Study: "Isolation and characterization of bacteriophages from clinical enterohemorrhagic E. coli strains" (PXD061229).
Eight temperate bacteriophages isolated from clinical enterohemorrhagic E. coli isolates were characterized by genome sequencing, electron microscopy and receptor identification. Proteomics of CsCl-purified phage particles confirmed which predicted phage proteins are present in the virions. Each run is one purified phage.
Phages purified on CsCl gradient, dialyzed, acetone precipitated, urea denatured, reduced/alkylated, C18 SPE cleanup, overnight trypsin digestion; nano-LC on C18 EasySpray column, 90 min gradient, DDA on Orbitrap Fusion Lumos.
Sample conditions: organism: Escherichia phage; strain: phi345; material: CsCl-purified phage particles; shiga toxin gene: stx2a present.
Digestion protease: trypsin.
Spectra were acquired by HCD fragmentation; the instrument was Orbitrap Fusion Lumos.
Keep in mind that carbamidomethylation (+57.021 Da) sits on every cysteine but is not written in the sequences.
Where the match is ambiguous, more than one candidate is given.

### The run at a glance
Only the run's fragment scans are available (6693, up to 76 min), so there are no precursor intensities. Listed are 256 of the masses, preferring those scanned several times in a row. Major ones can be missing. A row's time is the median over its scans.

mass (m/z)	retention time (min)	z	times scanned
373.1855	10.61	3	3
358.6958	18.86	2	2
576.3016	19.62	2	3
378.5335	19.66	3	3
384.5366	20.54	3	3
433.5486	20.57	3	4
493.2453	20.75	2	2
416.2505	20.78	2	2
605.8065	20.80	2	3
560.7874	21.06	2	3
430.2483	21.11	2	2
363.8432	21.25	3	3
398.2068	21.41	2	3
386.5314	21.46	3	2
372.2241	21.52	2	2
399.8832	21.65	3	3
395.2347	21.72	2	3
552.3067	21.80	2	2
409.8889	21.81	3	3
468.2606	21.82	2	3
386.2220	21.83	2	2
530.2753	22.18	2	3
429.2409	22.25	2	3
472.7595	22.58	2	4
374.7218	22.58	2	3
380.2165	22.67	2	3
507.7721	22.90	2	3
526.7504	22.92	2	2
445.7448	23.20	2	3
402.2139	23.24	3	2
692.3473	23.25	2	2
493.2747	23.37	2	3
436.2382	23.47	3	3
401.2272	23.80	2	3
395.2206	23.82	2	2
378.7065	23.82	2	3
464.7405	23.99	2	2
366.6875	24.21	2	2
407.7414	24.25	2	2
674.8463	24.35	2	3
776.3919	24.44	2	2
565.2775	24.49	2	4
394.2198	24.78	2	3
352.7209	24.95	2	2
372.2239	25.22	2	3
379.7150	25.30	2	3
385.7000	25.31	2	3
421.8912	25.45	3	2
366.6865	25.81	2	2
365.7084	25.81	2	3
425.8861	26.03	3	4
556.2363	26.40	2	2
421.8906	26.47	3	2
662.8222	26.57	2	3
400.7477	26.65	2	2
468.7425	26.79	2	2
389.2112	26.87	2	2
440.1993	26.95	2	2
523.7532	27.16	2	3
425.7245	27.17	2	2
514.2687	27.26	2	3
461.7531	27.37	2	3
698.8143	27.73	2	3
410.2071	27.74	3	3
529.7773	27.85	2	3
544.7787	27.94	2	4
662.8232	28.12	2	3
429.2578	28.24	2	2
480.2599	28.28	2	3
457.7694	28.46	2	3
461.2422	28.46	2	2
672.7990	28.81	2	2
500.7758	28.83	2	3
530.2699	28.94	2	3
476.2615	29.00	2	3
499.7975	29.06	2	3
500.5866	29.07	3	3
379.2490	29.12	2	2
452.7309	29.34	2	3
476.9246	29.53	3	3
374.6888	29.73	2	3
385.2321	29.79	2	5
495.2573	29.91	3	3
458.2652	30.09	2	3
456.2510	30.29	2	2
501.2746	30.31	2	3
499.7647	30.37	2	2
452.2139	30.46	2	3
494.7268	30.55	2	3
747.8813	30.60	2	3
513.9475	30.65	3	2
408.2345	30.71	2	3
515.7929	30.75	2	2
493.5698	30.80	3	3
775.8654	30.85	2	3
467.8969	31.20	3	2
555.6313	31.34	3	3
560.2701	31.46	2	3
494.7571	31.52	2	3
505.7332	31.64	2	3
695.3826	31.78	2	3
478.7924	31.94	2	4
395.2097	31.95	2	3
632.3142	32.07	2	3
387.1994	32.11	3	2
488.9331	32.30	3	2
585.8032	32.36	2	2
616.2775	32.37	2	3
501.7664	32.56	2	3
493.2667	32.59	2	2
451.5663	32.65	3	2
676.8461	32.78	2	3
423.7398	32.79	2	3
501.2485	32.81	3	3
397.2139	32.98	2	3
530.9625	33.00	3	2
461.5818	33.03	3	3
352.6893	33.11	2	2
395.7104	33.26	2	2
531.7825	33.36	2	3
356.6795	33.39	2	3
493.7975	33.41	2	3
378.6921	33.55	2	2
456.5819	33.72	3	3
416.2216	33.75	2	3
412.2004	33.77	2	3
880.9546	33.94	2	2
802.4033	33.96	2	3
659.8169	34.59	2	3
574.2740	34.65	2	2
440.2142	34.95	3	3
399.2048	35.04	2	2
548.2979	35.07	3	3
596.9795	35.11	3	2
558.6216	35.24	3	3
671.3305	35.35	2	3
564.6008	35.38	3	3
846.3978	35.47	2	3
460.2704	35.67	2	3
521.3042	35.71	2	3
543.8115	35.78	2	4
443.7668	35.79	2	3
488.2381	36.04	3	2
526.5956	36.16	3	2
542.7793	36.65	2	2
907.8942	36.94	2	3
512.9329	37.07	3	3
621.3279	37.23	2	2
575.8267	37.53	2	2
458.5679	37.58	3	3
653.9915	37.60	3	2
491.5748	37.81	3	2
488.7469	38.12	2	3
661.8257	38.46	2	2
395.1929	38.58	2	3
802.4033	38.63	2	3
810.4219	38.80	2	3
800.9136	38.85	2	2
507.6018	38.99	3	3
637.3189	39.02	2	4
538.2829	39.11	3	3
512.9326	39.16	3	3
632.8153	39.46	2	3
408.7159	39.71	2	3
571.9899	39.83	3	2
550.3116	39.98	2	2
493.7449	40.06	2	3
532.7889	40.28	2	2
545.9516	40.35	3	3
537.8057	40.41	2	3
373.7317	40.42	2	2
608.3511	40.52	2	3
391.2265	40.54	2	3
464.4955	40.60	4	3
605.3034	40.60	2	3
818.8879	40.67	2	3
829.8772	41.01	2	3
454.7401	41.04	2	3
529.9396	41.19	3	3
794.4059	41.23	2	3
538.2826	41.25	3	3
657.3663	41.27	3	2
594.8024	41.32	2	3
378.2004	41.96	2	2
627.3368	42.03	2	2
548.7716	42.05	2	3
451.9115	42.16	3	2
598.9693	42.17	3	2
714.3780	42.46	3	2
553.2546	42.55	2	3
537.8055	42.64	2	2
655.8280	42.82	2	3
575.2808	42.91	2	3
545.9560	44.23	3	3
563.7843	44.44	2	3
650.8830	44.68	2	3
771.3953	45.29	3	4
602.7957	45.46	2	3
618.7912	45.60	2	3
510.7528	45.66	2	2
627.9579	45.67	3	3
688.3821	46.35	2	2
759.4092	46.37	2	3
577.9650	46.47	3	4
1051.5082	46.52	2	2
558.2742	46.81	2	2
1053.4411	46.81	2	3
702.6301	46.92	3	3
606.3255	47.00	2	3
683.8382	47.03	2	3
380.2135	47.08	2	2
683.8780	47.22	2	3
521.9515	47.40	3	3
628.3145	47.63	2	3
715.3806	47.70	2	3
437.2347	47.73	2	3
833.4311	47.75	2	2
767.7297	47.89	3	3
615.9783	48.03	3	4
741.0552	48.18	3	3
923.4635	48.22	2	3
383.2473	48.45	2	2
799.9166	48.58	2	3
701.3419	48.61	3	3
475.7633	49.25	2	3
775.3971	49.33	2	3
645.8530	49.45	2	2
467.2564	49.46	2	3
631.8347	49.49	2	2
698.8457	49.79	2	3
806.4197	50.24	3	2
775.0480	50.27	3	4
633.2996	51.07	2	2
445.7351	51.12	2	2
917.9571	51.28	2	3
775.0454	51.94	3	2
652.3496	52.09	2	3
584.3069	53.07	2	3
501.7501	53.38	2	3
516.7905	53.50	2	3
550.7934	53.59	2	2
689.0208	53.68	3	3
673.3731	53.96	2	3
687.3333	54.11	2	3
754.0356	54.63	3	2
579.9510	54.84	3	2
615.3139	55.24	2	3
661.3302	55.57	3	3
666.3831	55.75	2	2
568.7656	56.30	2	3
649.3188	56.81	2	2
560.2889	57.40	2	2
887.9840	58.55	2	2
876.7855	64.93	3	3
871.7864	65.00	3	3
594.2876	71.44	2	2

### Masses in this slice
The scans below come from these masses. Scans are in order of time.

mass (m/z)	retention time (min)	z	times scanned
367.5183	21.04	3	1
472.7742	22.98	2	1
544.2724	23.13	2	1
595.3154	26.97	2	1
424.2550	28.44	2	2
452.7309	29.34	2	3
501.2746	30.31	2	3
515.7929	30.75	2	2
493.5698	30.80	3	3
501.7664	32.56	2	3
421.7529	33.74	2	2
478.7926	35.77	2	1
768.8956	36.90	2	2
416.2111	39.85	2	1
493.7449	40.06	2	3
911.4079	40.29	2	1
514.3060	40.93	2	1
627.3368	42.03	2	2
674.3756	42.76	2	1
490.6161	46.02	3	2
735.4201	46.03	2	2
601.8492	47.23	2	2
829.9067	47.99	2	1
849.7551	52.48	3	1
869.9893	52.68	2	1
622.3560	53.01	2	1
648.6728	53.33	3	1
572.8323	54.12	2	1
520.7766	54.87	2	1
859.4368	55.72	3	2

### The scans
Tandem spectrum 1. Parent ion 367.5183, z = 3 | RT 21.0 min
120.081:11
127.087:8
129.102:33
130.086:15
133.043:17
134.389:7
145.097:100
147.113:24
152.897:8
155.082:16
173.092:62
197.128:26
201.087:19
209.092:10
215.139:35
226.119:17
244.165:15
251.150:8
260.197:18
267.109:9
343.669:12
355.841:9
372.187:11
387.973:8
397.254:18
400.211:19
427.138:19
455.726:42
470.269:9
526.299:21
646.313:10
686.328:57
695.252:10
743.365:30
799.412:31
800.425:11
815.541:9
Fragment annotation: y1 = 147.11, y2 = 260.20, y3 = 397.25, y4 = 526.30, y5 = 686.33, y5++ = 343.67, y6 = 799.41, y6++ = 400.21, b2 = 173.09, y1-H2O = 129.10, y1-NH3 = 130.09, y7-H2O++ = 455.73, b2-H2O = 155.08, a2 = 145.10, int(AE) = 201.09, int(HL) = 251.15, int(EH) = 267.11, int(CEH) = 427.14, C(cam) immonium = 133.04
Putative peptide: TAEICEHLK
Assignment confidence: 99%

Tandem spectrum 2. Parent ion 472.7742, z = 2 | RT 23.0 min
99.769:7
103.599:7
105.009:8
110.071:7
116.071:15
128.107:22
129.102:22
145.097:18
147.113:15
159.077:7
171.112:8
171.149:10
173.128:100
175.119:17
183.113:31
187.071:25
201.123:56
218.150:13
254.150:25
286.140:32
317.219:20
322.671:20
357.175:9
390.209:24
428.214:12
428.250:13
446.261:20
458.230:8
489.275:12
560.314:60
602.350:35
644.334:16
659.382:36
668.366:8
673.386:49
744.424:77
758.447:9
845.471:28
Fragment annotation: y1 = 147.11, y2 = 218.15, y3 = 317.22, y4 = 446.26, y6 = 602.35, y7 = 673.39, y8 = 744.42, y9 = 845.47, b2 = 201.12, y1-H2O = 129.10, y4-H2O = 428.25, b2-H2O = 183.11, b3-H2O = 254.15, a2 = 173.13, int(VA) = 171.11, int(GVE) = 286.14, int(AGVE) = 357.18
Putative peptide: VTAAGVEVAK
Assignment confidence: 99%

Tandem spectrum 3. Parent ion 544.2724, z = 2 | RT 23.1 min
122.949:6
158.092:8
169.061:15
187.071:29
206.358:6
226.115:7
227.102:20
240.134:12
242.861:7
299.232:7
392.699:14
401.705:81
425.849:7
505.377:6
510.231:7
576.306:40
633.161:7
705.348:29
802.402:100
Fragment annotation: y5 = 576.31, y6 = 705.35, y7 = 802.40, y7++ = 401.71, b2 = 187.07, y1-NH3 = 158.09, y7-H2O++ = 392.70, b2-H2O = 169.06, int(PE) = 227.10
Putative peptide: EGVPESNISR
Assignment confidence: 90%

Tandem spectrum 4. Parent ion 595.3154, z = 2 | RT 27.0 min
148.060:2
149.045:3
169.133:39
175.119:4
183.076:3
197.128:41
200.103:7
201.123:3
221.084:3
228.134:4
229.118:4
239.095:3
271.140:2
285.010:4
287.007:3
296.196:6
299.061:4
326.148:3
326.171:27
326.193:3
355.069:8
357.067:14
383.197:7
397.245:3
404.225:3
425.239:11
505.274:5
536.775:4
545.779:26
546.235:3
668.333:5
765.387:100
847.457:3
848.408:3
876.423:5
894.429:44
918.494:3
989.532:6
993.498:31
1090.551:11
Fragment annotation: y1 = 175.12, y3 = 404.23, y4 = 505.27, y5 = 668.33, y6 = 765.39, y6++ = 383.20, y7 = 894.43, y8 = 993.50, y9 = 1090.55, y9++ = 545.78, b2 = 197.13, b3 = 296.20, b4 = 425.24, y7-H2O = 876.42, y9-H2O++ = 536.78, a2 = 169.13, a4 = 397.25, int(VE-CO) = 201.12, int(VE) = 229.12, int(PVE) = 326.17
Putative peptide: VPVEPYTTQR
Assignment confidence: 99%

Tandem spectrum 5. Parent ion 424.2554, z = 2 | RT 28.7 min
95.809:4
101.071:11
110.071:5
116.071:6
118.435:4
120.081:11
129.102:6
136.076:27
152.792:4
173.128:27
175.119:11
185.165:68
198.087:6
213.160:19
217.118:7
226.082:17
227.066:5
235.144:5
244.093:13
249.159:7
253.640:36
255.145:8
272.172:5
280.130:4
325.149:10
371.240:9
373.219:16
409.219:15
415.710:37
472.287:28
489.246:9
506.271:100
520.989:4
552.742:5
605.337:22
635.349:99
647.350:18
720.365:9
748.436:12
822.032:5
Fragment annotation: y1 = 175.12, y2 = 272.17, y3 = 373.22, y4 = 472.29, y5 = 635.35, y6 = 748.44, b2 = 213.16, y2-NH3 = 255.15, a2 = 185.17, Y immonium = 136.08
Putative peptide: VLYVTPR
Assignment confidence: 99%

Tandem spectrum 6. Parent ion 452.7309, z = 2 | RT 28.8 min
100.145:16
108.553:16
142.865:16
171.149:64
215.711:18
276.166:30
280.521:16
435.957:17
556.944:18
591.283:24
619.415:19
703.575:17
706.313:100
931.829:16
Fragment annotation: y2 = 276.17, y4 = 591.28, y5 = 706.31, a2 = 171.15
Putative peptide: VVDWETR
Assignment confidence: 95%

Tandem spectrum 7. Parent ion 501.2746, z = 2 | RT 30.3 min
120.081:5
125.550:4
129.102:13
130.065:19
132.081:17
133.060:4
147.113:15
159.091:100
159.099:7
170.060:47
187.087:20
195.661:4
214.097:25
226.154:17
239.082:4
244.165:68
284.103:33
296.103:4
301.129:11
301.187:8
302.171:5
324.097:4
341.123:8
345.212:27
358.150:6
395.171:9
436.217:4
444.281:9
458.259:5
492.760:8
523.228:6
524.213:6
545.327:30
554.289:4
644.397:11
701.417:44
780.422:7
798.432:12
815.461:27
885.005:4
Fragment annotation: y1 = 147.11, y2 = 244.17, y3 = 345.21, y4 = 444.28, y5 = 545.33, y6 = 644.40, y7 = 701.42, y8 = 815.46, b2 = 301.13, b3 = 358.15, y1-H2O = 129.10, y2-H2O = 226.15, y8-NH3 = 798.43, b2-NH3 = 284.10, b3-NH3 = 341.12, precursor-NH3++ = 492.76, int(TVT) = 302.17, W immonium = 159.09
Putative peptide: WNGVTVTPK
Assignment confidence: 99%

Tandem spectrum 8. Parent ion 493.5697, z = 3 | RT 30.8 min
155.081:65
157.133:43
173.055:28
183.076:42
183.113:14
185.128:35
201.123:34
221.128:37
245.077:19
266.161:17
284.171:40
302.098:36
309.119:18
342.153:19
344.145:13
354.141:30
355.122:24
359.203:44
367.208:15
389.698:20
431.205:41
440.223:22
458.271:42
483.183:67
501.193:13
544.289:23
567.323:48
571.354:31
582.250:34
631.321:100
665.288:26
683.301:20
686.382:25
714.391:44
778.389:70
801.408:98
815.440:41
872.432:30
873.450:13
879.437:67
Fragment annotation: y2 = 284.17, y3 = 431.21, y4 = 544.29, y5 = 631.32, y6 = 778.39, y6++ = 389.70, y7 = 879.44, y7++ = 440.22, b5 = 501.19, y2-H2O = 266.16, y3-CH4SO = 367.21, y5-CH4SO = 567.32, y6-CH4SO = 714.39, y7-CH4SO = 815.44, b2-NH3 = 183.08, b4-H2O = 354.14, b4-NH3 = 355.12, b5-H2O = 483.18, b6-H2O = 582.25, b7-H2O = 683.30, int(GD) = 173.06, int(VT-H2O) = 183.11, int(VT) = 201.12, int(DE) = 245.08, int(GDE) = 302.10, int(DEV) = 344.15
Putative peptide: QAGDEVTFSIM[Oxidation]HK
Assignment confidence: 99%

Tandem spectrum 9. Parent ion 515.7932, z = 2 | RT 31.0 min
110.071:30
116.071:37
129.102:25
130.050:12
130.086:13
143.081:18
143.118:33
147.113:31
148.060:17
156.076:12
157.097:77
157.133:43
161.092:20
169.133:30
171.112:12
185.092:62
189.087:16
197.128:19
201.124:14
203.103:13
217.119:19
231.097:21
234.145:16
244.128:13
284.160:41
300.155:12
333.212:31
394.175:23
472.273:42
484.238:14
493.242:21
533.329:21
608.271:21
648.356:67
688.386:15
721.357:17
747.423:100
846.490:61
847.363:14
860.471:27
Fragment annotation: y1 = 147.11, y3 = 333.21, y5 = 533.33, y6 = 648.36, y7 = 747.42, y8 = 846.49, y9++ = 472.27, b2 = 185.09, b3 = 284.16, y1-H2O = 129.10, y1-NH3 = 130.09, a2 = 157.10, int(PV-CO) = 169.13, int(PV) = 197.13, int(SI) = 201.12
Putative peptide: SPVVDSISVK
Assignment confidence: 99%

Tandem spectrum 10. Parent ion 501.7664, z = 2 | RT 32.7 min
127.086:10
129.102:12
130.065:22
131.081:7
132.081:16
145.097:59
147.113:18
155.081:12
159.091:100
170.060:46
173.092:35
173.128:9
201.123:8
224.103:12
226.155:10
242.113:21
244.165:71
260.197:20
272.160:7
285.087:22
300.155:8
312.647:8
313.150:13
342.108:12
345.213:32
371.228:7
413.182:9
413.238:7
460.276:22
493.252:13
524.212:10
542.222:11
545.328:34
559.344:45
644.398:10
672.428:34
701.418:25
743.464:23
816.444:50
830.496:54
Compared with scan 7, the neutral mass is about 0.98 Da heavier. Shared peaks include scan 7's y1, y2, y3, y5, y6 and y7. Shifted by that mass: that scan's y8 to 816.44.
Fragment annotation: y1 = 147.11, y2 = 244.17, y3 = 345.21, y5 = 545.33, y6 = 644.40, y7 = 701.42, y8 = 816.44, y1-H2O = 129.10, y2-H2O = 226.16, b2-NH3 = 285.09, b3-NH3 = 342.11, b5-NH3 = 542.22, precursor-NH3++ = 493.25, int(VT-CO) = 173.13, int(VT) = 201.12, W immonium = 159.09
Putative peptide: WN[Deamidated]GVTVTPK
Assignment confidence: 99%

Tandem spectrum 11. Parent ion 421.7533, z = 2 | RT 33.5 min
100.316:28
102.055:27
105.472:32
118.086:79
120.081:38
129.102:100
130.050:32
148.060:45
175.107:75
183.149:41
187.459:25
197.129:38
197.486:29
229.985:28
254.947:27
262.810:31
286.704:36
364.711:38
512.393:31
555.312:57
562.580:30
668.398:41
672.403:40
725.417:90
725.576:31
Fragment annotation: y1 = 118.09, y2 = 175.11, b5 = 555.31, b6 = 668.40, b7 = 725.42
Putative peptide: KPITDLGV
Assignment confidence: 65%

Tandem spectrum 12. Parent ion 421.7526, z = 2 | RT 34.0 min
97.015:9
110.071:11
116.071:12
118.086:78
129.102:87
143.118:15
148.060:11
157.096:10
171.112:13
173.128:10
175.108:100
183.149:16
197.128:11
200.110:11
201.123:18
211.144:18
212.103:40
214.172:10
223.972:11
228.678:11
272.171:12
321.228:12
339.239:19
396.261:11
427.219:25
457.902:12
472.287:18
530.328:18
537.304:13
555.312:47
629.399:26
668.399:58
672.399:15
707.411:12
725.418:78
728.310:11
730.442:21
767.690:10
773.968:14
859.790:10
Fragment annotation: y1 = 118.09, y2 = 175.11, b3 = 339.24, b5 = 555.31, b6 = 668.40, b7 = 725.42, y2-H2O = 157.10, b3-H2O = 321.23, b5-H2O = 537.30, b7-H2O = 707.41, int(LG-CO) = 143.12, int(LG) = 171.11, int(PI-CO) = 183.15, int(PI) = 211.14, int(PITD) = 427.22
Putative peptide: KPITDLGV
Assignment confidence: 95%

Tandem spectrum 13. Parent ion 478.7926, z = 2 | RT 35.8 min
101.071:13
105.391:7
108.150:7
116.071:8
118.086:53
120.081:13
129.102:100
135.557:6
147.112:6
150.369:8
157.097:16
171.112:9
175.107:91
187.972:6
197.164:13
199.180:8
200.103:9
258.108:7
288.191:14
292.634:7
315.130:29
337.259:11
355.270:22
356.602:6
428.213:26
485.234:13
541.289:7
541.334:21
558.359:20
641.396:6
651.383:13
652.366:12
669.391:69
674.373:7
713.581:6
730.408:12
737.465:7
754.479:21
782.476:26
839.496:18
Fragment annotation: y1 = 118.09, y2 = 175.11, y3 = 288.19, b3 = 355.27, b5 = 541.33, b6 = 669.39, b7 = 782.48, b8 = 839.50, y2-H2O = 157.10, b3-H2O = 337.26, b6-H2O = 651.38, b6-NH3 = 652.37, a6 = 641.40, a7 = 754.48, int(IG) = 171.11, int(EQ) = 258.11, int(GEQ) = 315.13, int(IGEQ) = 428.21, Q immonium = 101.07
Putative peptide: KIIGEQLGV
Assignment confidence: 99%

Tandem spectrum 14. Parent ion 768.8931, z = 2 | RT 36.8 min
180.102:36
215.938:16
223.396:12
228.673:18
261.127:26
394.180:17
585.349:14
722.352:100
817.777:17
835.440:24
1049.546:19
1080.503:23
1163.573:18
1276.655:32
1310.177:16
Fragment annotation: y6 = 722.35, y7 = 835.44, y9 = 1049.55, y10 = 1163.57, y11 = 1276.66, b2 = 261.13
Putative peptide: IM[Oxidation]INDVLPPTHDR
Assignment confidence: 90%

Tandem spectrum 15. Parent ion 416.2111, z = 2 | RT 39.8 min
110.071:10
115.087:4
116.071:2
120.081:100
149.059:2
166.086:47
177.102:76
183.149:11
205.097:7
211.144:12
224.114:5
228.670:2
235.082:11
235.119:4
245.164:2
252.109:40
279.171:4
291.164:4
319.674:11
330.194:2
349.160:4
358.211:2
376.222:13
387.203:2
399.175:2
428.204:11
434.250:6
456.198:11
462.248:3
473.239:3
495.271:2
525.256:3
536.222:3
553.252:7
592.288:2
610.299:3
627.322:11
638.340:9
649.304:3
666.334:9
Fragment annotation: y1 = 166.09, y2 = 279.17, y3 = 376.22, y5 = 627.32, b2 = 205.10, b4 = 456.20, b5 = 553.25, b6 = 666.33, y3-H2O = 358.21, y4-H2O = 495.27, y5-NH3 = 610.30, b5-NH3 = 536.22, b6-NH3 = 649.30, a2 = 177.10, a4 = 428.20, a5 = 525.26, a6 = 638.34, int(PL-CO) = 183.15, int(PL) = 211.14, int(NH-CO) = 224.11, int(HP) = 235.12, int(NH) = 252.11, int(NHP) = 349.16, int(FNH) = 399.18, int(NHPL) = 462.25, H immonium = 110.07, F immonium = 120.08
Putative peptide: GFNHPLF
Assignment confidence: 90%

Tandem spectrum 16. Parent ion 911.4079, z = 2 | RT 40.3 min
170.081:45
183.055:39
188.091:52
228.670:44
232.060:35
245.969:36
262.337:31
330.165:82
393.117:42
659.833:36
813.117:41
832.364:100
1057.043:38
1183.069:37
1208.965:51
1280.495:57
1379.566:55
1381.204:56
Fragment annotation: y7 = 832.36, y11 = 1280.50, y12 = 1379.57, b3 = 330.17
Putative peptide: TDLIVMSDDPNDETEK
Assignment confidence: 90%

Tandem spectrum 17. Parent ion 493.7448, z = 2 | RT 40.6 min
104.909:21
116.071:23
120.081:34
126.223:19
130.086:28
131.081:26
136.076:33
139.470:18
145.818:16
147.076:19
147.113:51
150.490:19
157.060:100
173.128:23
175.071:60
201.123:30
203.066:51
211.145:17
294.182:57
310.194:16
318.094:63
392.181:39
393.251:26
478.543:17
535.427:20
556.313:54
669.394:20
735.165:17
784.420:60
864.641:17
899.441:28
Fragment annotation: y1 = 147.11, y2 = 294.18, y3 = 393.25, y4 = 556.31, y5 = 669.39, y6 = 784.42, y7 = 899.44, b2 = 203.07, b3 = 318.09, y1-NH3 = 130.09, a2 = 175.07, int(DLY) = 392.18, F immonium = 120.08, Y immonium = 136.08
Putative peptide: SDDLYVFK
Assignment confidence: 99%

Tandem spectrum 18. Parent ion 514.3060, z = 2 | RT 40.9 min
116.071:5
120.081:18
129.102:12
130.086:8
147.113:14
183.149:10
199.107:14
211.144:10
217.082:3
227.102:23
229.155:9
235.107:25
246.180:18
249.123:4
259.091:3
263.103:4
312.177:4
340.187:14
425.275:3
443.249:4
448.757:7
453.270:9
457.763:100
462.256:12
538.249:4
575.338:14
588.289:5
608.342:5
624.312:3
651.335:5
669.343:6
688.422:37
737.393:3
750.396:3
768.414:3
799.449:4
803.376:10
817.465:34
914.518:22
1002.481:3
Fragment annotation: y1 = 147.11, y2 = 246.18, y4 = 462.26, y5 = 575.34, y6 = 688.42, y7 = 817.47, y8 = 914.52, y8++ = 457.76, b2 = 211.14, b3 = 340.19, b4 = 453.27, y1-H2O = 129.10, y1-NH3 = 130.09, y2-NH3 = 229.16, y7-H2O = 799.45, y8-H2O++ = 448.76, a2 = 183.15, a4 = 425.28, int(PE-CO) = 199.11, int(SE) = 217.08, int(PE) = 227.10, int(ELIS) = 443.25, int(PELISE) = 669.34
Putative peptide: LPELISEVK
Assignment confidence: 99%

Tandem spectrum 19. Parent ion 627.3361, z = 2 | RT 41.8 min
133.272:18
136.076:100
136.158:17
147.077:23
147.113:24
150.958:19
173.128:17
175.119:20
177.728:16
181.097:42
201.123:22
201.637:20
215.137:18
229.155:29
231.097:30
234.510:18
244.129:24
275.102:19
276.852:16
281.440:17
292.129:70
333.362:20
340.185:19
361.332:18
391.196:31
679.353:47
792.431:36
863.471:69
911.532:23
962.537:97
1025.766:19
Fragment annotation: y1 = 175.12, y6 = 679.35, y6++ = 340.19, y7 = 792.43, y8 = 863.47, y9 = 962.54, b2 = 292.13, b3 = 391.20, b2-NH3 = 275.10, int(TAA) = 244.13, Y immonium = 136.08
Putative peptide: YQVALFTAANR
Assignment confidence: 99%

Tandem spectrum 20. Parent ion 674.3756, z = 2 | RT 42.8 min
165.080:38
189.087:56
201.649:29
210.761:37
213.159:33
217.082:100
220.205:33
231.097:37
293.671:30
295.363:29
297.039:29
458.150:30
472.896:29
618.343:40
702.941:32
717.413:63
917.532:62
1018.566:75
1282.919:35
Fragment annotation: y6 = 618.34, y7 = 717.41, y9 = 917.53, y10 = 1018.57, b2 = 217.08, a2 = 189.09, int(LV) = 213.16
Putative peptide: SEITSLVTAEAVK
Assignment confidence: 90%

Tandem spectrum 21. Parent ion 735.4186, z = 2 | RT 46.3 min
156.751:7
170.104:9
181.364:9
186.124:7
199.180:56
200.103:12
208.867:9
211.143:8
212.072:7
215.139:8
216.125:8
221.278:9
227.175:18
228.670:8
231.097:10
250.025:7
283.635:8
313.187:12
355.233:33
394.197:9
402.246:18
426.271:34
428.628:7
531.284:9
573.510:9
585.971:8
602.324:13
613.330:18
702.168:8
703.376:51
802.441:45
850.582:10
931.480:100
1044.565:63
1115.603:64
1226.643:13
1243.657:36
Fragment annotation: y4 = 402.25, y5 = 531.28, y6 = 602.32, y7 = 703.38, y8 = 802.44, y9 = 931.48, y10 = 1044.57, y11 = 1115.60, y12 = 1243.66, b2 = 227.18, b3 = 355.23, b4 = 426.27, y12-NH3 = 1226.64, y12-H2O++ = 613.33, a2 = 199.18, int(QA) = 200.10, int(IQA) = 313.19
Putative peptide: IIQAIEVTAEGIGR
Assignment confidence: 99%

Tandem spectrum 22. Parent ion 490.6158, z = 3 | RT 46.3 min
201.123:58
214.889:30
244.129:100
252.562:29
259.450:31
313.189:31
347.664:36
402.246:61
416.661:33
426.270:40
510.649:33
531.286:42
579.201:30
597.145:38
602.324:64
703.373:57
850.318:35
The same neutral mass as scan 21, in a different charge state and at about the same time. Recurring here: scan 21's b4, y4, y5, y6 and y7.
Fragment annotation: y4 = 402.25, y5 = 531.29, y6 = 602.32, y7 = 703.37, b4 = 426.27, int(IQA) = 313.19
Putative peptide: IIQAIEVTAEGIGR
Assignment confidence: 90%

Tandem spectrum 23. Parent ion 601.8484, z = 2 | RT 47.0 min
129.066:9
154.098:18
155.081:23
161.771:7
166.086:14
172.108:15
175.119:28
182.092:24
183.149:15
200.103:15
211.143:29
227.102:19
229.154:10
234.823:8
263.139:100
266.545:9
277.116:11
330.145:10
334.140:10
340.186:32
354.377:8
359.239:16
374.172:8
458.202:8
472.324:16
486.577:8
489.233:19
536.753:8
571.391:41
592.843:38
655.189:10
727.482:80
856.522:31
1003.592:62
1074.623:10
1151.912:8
Fragment annotation: y1 = 175.12, y3 = 359.24, y4 = 472.32, y5 = 571.39, y7 = 727.48, y8 = 856.52, y9 = 1003.59, y10 = 1074.62, b2 = 200.10, b2-H2O = 182.09, b3-NH3 = 330.15, b4-H2O = 458.20, a2 = 172.11, precursor-H2O++ = 592.84, int(FE) = 277.12, int(FEG) = 334.14
Putative peptide: QAFEGVVIAIR
Assignment confidence: 99%

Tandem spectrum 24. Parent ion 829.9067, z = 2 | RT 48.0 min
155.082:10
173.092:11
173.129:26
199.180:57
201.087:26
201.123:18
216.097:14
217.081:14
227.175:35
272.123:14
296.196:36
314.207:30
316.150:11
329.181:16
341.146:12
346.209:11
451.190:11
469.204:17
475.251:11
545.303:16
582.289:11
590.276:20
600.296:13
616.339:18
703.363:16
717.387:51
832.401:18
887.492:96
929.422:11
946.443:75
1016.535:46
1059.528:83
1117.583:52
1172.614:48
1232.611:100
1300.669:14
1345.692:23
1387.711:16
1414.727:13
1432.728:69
Fragment annotation: y3 = 346.21, y4 = 475.25, y5 = 590.28, y6 = 703.36, y7 = 832.40, y8 = 946.44, y9 = 1059.53, y10 = 1172.61, y11 = 1300.67, y12 = 1387.71, b2 = 201.09, b3 = 272.12, b6 = 600.30, y2-NH3 = 201.12, y3-NH3 = 329.18, y8-NH3 = 929.42, b4-H2O = 341.15, b5-H2O = 469.20, b6-H2O = 582.29, a2 = 173.09
Putative peptide: EAASQLLNELDEQAK
Assignment confidence: 90%

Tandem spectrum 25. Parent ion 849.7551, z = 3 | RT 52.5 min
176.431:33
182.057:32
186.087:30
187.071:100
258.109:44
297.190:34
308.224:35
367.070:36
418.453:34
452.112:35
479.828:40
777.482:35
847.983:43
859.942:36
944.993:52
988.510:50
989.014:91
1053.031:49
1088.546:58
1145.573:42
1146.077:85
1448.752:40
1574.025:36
Fragment annotation: y12 = 1448.75, y15++ = 859.94, y17++ = 944.99, y18++ = 988.51, y19++ = 1053.03, y20++ = 1088.55, y22++ = 1145.57, b2 = 187.07, b3 = 258.11, int(AGG) = 186.09, y18++ isotope = 989.01, y22++ isotope = 1146.08
Putative peptide: DAAGGAESGLAAQHYQSFVEQLGIK
Assignment confidence: 90%

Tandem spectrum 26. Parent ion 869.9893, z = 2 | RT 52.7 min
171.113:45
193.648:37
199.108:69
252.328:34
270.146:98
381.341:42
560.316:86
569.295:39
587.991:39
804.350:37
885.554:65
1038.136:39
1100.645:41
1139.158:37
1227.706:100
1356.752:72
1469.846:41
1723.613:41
Fragment annotation: y6 = 560.32, y9 = 885.55, y13 = 1227.71, y14 = 1356.75, y15 = 1469.85, b2 = 199.11, b3 = 270.15, b6 = 569.30, a2 = 171.11
Putative peptide: TPALEGADVVLISAGVAR
Assignment confidence: 90%

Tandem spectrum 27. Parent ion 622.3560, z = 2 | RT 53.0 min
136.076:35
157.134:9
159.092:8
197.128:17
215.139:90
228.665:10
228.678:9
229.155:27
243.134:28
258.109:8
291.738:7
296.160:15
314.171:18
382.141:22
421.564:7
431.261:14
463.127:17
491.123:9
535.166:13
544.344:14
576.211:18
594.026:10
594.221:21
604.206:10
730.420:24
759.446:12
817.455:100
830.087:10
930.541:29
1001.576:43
Fragment annotation: y4 = 431.26, y5 = 544.34, y6 = 730.42, y7 = 817.46, y8 = 930.54, y9 = 1001.58, b2 = 243.13, b3 = 314.17, b3-H2O = 296.16, a2 = 215.14, W immonium = 159.09
Putative peptide: EIAISWINGLK
Assignment confidence: 99%

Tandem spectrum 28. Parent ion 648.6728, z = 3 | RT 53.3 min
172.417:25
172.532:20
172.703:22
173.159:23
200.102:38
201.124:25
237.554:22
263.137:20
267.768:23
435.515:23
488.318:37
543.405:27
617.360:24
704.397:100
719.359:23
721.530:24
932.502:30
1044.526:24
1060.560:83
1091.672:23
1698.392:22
Fragment annotation: y4 = 488.32, y5 = 617.36, y6 = 704.40, y8 = 932.50, y9 = 1060.56, b2 = 200.10, int(LS) = 201.12
Putative peptide: AQSPSTQAIQDLSESLIR
Assignment confidence: 90%

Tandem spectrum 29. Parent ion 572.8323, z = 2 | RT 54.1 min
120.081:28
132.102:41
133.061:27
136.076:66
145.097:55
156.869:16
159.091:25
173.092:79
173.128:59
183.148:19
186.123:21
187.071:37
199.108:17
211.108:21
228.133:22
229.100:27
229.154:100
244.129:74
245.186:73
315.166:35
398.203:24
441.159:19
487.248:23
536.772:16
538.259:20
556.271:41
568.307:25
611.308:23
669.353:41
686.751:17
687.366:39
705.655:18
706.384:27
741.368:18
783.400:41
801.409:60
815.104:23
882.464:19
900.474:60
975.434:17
Fragment annotation: y1 = 132.10, y2 = 245.19, b2 = 173.09, b3 = 244.13, b4 = 315.17, b8 = 687.37, b9 = 801.41, b10 = 900.47, b5-H2O = 398.20, b7-H2O = 556.27, b8-H2O = 669.35, b9-H2O = 783.40, b10-H2O = 882.46, a2 = 145.10, int(LN) = 228.13
Putative peptide: TAAATGTLNVLL
Assignment confidence: 99%

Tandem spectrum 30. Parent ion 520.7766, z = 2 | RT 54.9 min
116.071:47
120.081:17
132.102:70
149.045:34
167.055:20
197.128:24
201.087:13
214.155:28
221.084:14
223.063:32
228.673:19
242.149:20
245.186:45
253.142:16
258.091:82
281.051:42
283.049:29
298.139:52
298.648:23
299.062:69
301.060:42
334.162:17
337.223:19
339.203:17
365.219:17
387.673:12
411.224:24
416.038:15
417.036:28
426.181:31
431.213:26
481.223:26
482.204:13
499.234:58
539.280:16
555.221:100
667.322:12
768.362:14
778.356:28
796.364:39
Fragment annotation: y1 = 132.10, y2 = 245.19, b2 = 242.15, b3 = 339.20, b4 = 499.23, b6 = 667.32, b7 = 796.36, b4-H2O = 481.22, b4-NH3 = 482.20, b7-H2O = 778.36, a2 = 214.16, int(PAE) = 298.14, int(PAEL) = 411.22, int(PCPA) = 426.18, int(PCPAE) = 555.22
Putative peptide: QLPCPAELL
Assignment confidence: 99%

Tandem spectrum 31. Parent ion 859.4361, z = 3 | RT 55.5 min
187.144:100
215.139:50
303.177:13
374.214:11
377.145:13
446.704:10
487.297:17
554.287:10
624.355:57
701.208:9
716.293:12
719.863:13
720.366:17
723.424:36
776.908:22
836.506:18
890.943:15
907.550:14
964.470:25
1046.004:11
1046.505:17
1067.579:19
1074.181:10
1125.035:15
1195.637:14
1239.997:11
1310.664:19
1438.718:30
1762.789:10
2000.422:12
Fragment annotation: y3 = 303.18, y4 = 374.21, y5 = 487.30, y6 = 624.36, y7 = 723.42, y8 = 836.51, y9 = 907.55, y10 = 1067.58, y11 = 1195.64, y12 = 1310.66, y13 = 1438.72, y13++ = 719.86, y16++ = 890.94, y17++ = 964.47, y18++ = 1046.00, y20++ = 1125.04, b2 = 215.14, a2 = 187.14, int(FND) = 377.15, y13++ isotope = 720.37, y18++ isotope = 1046.51
Putative peptide: TLLGTYFNDLQDQCAIVHLAGAR
Assignment confidence: 99%

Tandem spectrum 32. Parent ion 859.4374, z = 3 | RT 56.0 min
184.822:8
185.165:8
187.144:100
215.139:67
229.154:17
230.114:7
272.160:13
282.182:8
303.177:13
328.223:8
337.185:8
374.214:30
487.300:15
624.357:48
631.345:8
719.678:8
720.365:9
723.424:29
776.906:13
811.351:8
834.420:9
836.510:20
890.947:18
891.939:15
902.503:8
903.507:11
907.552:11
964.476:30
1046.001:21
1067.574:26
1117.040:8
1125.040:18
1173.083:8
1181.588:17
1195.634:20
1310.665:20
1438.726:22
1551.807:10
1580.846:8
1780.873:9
The same precursor as scan 31. Recurring here: scan 31's y10, y11, y12, y13, y16++, y17++, y18++ and y20++.
Fragment annotation: y3 = 303.18, y4 = 374.21, y5 = 487.30, y6 = 624.36, y7 = 723.42, y8 = 836.51, y9 = 907.55, y10 = 1067.57, y11 = 1195.63, y12 = 1310.67, y13 = 1438.73, y14 = 1551.81, y16 = 1780.87, y16++ = 890.95, y17++ = 964.48, y18++ = 1046.00, y20++ = 1125.04, y21++ = 1181.59, b2 = 215.14, b3 = 328.22, y21-NH3++ = 1173.08, b6-H2O = 631.35, a2 = 187.14, int(LGT) = 272.16
Putative peptide: TLLGTYFNDLQDQCAIVHLAGAR
Assignment confidence: 99%

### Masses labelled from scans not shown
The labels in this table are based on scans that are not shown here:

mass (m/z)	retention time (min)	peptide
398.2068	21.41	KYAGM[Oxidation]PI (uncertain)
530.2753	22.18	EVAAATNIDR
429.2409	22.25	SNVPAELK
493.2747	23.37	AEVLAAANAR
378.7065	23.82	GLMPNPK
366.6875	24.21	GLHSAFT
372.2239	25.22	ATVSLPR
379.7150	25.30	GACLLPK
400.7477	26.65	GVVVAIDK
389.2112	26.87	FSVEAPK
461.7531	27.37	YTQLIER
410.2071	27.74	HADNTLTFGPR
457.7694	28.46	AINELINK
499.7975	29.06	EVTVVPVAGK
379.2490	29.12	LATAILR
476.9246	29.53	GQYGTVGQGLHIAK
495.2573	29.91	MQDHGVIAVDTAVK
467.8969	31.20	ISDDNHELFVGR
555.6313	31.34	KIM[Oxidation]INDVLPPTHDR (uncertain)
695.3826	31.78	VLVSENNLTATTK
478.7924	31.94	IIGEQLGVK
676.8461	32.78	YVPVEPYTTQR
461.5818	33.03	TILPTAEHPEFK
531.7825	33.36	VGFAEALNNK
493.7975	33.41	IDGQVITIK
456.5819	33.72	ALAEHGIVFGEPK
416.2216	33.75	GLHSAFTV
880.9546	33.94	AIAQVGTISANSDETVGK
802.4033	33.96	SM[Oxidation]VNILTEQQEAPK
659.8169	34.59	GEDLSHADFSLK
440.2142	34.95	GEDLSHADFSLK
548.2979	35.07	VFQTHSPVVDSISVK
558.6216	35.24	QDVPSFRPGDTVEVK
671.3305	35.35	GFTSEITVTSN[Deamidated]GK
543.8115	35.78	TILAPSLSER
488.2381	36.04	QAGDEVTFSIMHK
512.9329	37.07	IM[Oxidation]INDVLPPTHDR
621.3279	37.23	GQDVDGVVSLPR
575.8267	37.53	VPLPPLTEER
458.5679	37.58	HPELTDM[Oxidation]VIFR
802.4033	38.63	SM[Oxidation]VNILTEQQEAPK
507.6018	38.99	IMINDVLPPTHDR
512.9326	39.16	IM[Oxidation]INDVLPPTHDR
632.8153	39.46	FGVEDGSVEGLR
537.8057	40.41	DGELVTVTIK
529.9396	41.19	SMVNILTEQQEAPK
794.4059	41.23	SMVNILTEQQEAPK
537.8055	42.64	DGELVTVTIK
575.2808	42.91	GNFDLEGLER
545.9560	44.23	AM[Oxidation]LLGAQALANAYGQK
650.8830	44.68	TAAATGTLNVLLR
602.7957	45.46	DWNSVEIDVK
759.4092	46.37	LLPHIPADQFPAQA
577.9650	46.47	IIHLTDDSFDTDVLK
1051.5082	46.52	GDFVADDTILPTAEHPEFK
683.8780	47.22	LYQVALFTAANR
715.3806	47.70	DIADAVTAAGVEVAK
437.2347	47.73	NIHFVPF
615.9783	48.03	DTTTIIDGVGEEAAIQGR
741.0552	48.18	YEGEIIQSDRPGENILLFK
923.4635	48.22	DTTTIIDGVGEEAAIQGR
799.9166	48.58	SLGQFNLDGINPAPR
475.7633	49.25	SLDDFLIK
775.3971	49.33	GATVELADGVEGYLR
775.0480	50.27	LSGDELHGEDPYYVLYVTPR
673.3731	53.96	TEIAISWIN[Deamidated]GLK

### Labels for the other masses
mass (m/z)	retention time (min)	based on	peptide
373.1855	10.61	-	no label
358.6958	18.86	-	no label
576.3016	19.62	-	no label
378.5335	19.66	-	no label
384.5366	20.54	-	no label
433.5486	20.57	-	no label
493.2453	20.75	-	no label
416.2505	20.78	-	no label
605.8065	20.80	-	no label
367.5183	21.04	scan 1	TAEICEHLK
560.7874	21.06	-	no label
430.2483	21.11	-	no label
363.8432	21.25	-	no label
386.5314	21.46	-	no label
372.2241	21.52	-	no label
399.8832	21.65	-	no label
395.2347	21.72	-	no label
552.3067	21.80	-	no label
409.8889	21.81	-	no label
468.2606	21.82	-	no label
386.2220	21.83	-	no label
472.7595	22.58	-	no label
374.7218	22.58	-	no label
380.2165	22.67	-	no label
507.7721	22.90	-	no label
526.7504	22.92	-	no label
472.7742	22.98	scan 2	VTAAGVEVAK
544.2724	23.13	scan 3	EGVPESNISR
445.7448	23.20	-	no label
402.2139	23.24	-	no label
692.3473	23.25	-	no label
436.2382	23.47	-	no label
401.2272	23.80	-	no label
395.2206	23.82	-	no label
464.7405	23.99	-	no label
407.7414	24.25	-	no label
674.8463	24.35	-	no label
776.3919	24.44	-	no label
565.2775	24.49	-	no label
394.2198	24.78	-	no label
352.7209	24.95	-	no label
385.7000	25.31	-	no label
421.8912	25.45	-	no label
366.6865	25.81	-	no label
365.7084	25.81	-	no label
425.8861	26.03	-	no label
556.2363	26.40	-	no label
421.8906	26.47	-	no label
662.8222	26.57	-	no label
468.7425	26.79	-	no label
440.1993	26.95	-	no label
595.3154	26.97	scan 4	VPVEPYTTQR
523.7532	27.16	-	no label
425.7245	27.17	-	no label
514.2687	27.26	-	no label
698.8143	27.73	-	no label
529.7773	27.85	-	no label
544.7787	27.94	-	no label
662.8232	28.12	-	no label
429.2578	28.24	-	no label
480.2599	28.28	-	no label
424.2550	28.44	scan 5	VLYVTPR
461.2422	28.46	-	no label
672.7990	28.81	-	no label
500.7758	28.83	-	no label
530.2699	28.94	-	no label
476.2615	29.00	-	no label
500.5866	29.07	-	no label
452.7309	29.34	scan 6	VVDWETR
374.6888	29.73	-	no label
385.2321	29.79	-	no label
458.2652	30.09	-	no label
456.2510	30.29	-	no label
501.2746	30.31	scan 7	WNGVTVTPK
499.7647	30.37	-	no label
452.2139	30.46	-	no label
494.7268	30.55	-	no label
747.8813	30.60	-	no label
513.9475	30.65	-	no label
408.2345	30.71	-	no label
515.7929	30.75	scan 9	SPVVDSISVK
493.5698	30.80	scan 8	QAGDEVTFSIM[Oxidation]HK
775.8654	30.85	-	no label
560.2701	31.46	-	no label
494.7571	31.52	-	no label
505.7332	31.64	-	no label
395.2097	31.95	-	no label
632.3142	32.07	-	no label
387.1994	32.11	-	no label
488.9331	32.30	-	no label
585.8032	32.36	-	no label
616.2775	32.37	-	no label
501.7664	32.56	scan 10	WN[Deamidated]GVTVTPK
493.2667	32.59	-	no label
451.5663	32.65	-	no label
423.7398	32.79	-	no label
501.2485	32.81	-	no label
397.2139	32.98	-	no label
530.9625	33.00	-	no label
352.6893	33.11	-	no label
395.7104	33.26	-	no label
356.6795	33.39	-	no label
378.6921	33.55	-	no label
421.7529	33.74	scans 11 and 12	KPITDLGV
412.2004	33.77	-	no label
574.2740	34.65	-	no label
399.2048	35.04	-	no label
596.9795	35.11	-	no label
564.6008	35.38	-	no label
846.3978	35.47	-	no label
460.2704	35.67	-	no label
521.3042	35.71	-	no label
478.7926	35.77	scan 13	KIIGEQLGV
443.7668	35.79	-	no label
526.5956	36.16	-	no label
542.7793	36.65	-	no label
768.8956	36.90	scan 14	IM[Oxidation]INDVLPPTHDR
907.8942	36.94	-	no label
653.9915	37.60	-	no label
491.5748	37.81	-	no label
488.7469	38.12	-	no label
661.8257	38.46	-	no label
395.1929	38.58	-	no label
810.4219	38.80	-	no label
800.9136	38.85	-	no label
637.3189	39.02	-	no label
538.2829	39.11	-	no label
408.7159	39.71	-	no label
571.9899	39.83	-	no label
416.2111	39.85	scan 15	GFNHPLF
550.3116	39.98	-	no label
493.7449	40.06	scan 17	SDDLYVFK
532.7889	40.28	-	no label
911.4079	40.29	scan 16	TDLIVMSDDPNDETEK
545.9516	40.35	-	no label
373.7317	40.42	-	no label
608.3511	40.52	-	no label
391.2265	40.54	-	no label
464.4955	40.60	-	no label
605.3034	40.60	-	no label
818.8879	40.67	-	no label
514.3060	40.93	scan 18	LPELISEVK
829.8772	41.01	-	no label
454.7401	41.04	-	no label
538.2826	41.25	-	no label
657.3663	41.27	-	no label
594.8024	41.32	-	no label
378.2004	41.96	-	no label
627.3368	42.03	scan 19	YQVALFTAANR
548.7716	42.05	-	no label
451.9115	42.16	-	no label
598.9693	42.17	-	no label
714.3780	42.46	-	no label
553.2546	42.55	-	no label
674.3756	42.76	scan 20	SEITSLVTAEAVK
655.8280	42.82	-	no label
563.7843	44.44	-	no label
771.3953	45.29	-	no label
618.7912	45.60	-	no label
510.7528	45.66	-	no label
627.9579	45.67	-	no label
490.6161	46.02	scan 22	IIQAIEVTAEGIGR
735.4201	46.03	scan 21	IIQAIEVTAEGIGR
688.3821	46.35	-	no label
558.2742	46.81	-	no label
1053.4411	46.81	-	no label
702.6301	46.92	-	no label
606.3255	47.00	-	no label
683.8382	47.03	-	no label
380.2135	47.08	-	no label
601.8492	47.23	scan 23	QAFEGVVIAIR
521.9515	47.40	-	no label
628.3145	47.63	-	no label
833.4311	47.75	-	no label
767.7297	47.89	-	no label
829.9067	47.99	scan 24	EAASQLLNELDEQAK
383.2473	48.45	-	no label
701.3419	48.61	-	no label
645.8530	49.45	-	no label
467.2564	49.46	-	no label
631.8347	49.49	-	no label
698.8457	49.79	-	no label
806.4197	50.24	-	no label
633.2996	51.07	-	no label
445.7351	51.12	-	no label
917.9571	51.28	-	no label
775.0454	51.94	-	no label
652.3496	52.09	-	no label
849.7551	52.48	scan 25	DAAGGAESGLAAQHYQSFVEQLGIK
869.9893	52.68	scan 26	TPALEGADVVLISAGVAR
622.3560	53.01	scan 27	EIAISWINGLK
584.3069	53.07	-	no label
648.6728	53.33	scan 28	AQSPSTQAIQDLSESLIR
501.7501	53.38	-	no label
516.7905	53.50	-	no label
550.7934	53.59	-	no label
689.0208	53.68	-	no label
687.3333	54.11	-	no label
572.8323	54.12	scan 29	TAAATGTLNVLL
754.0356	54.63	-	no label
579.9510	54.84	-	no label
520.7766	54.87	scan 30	QLPCPAELL
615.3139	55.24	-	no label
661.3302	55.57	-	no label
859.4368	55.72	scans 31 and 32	TLLGTYFNDLQDQCAIVHLAGAR
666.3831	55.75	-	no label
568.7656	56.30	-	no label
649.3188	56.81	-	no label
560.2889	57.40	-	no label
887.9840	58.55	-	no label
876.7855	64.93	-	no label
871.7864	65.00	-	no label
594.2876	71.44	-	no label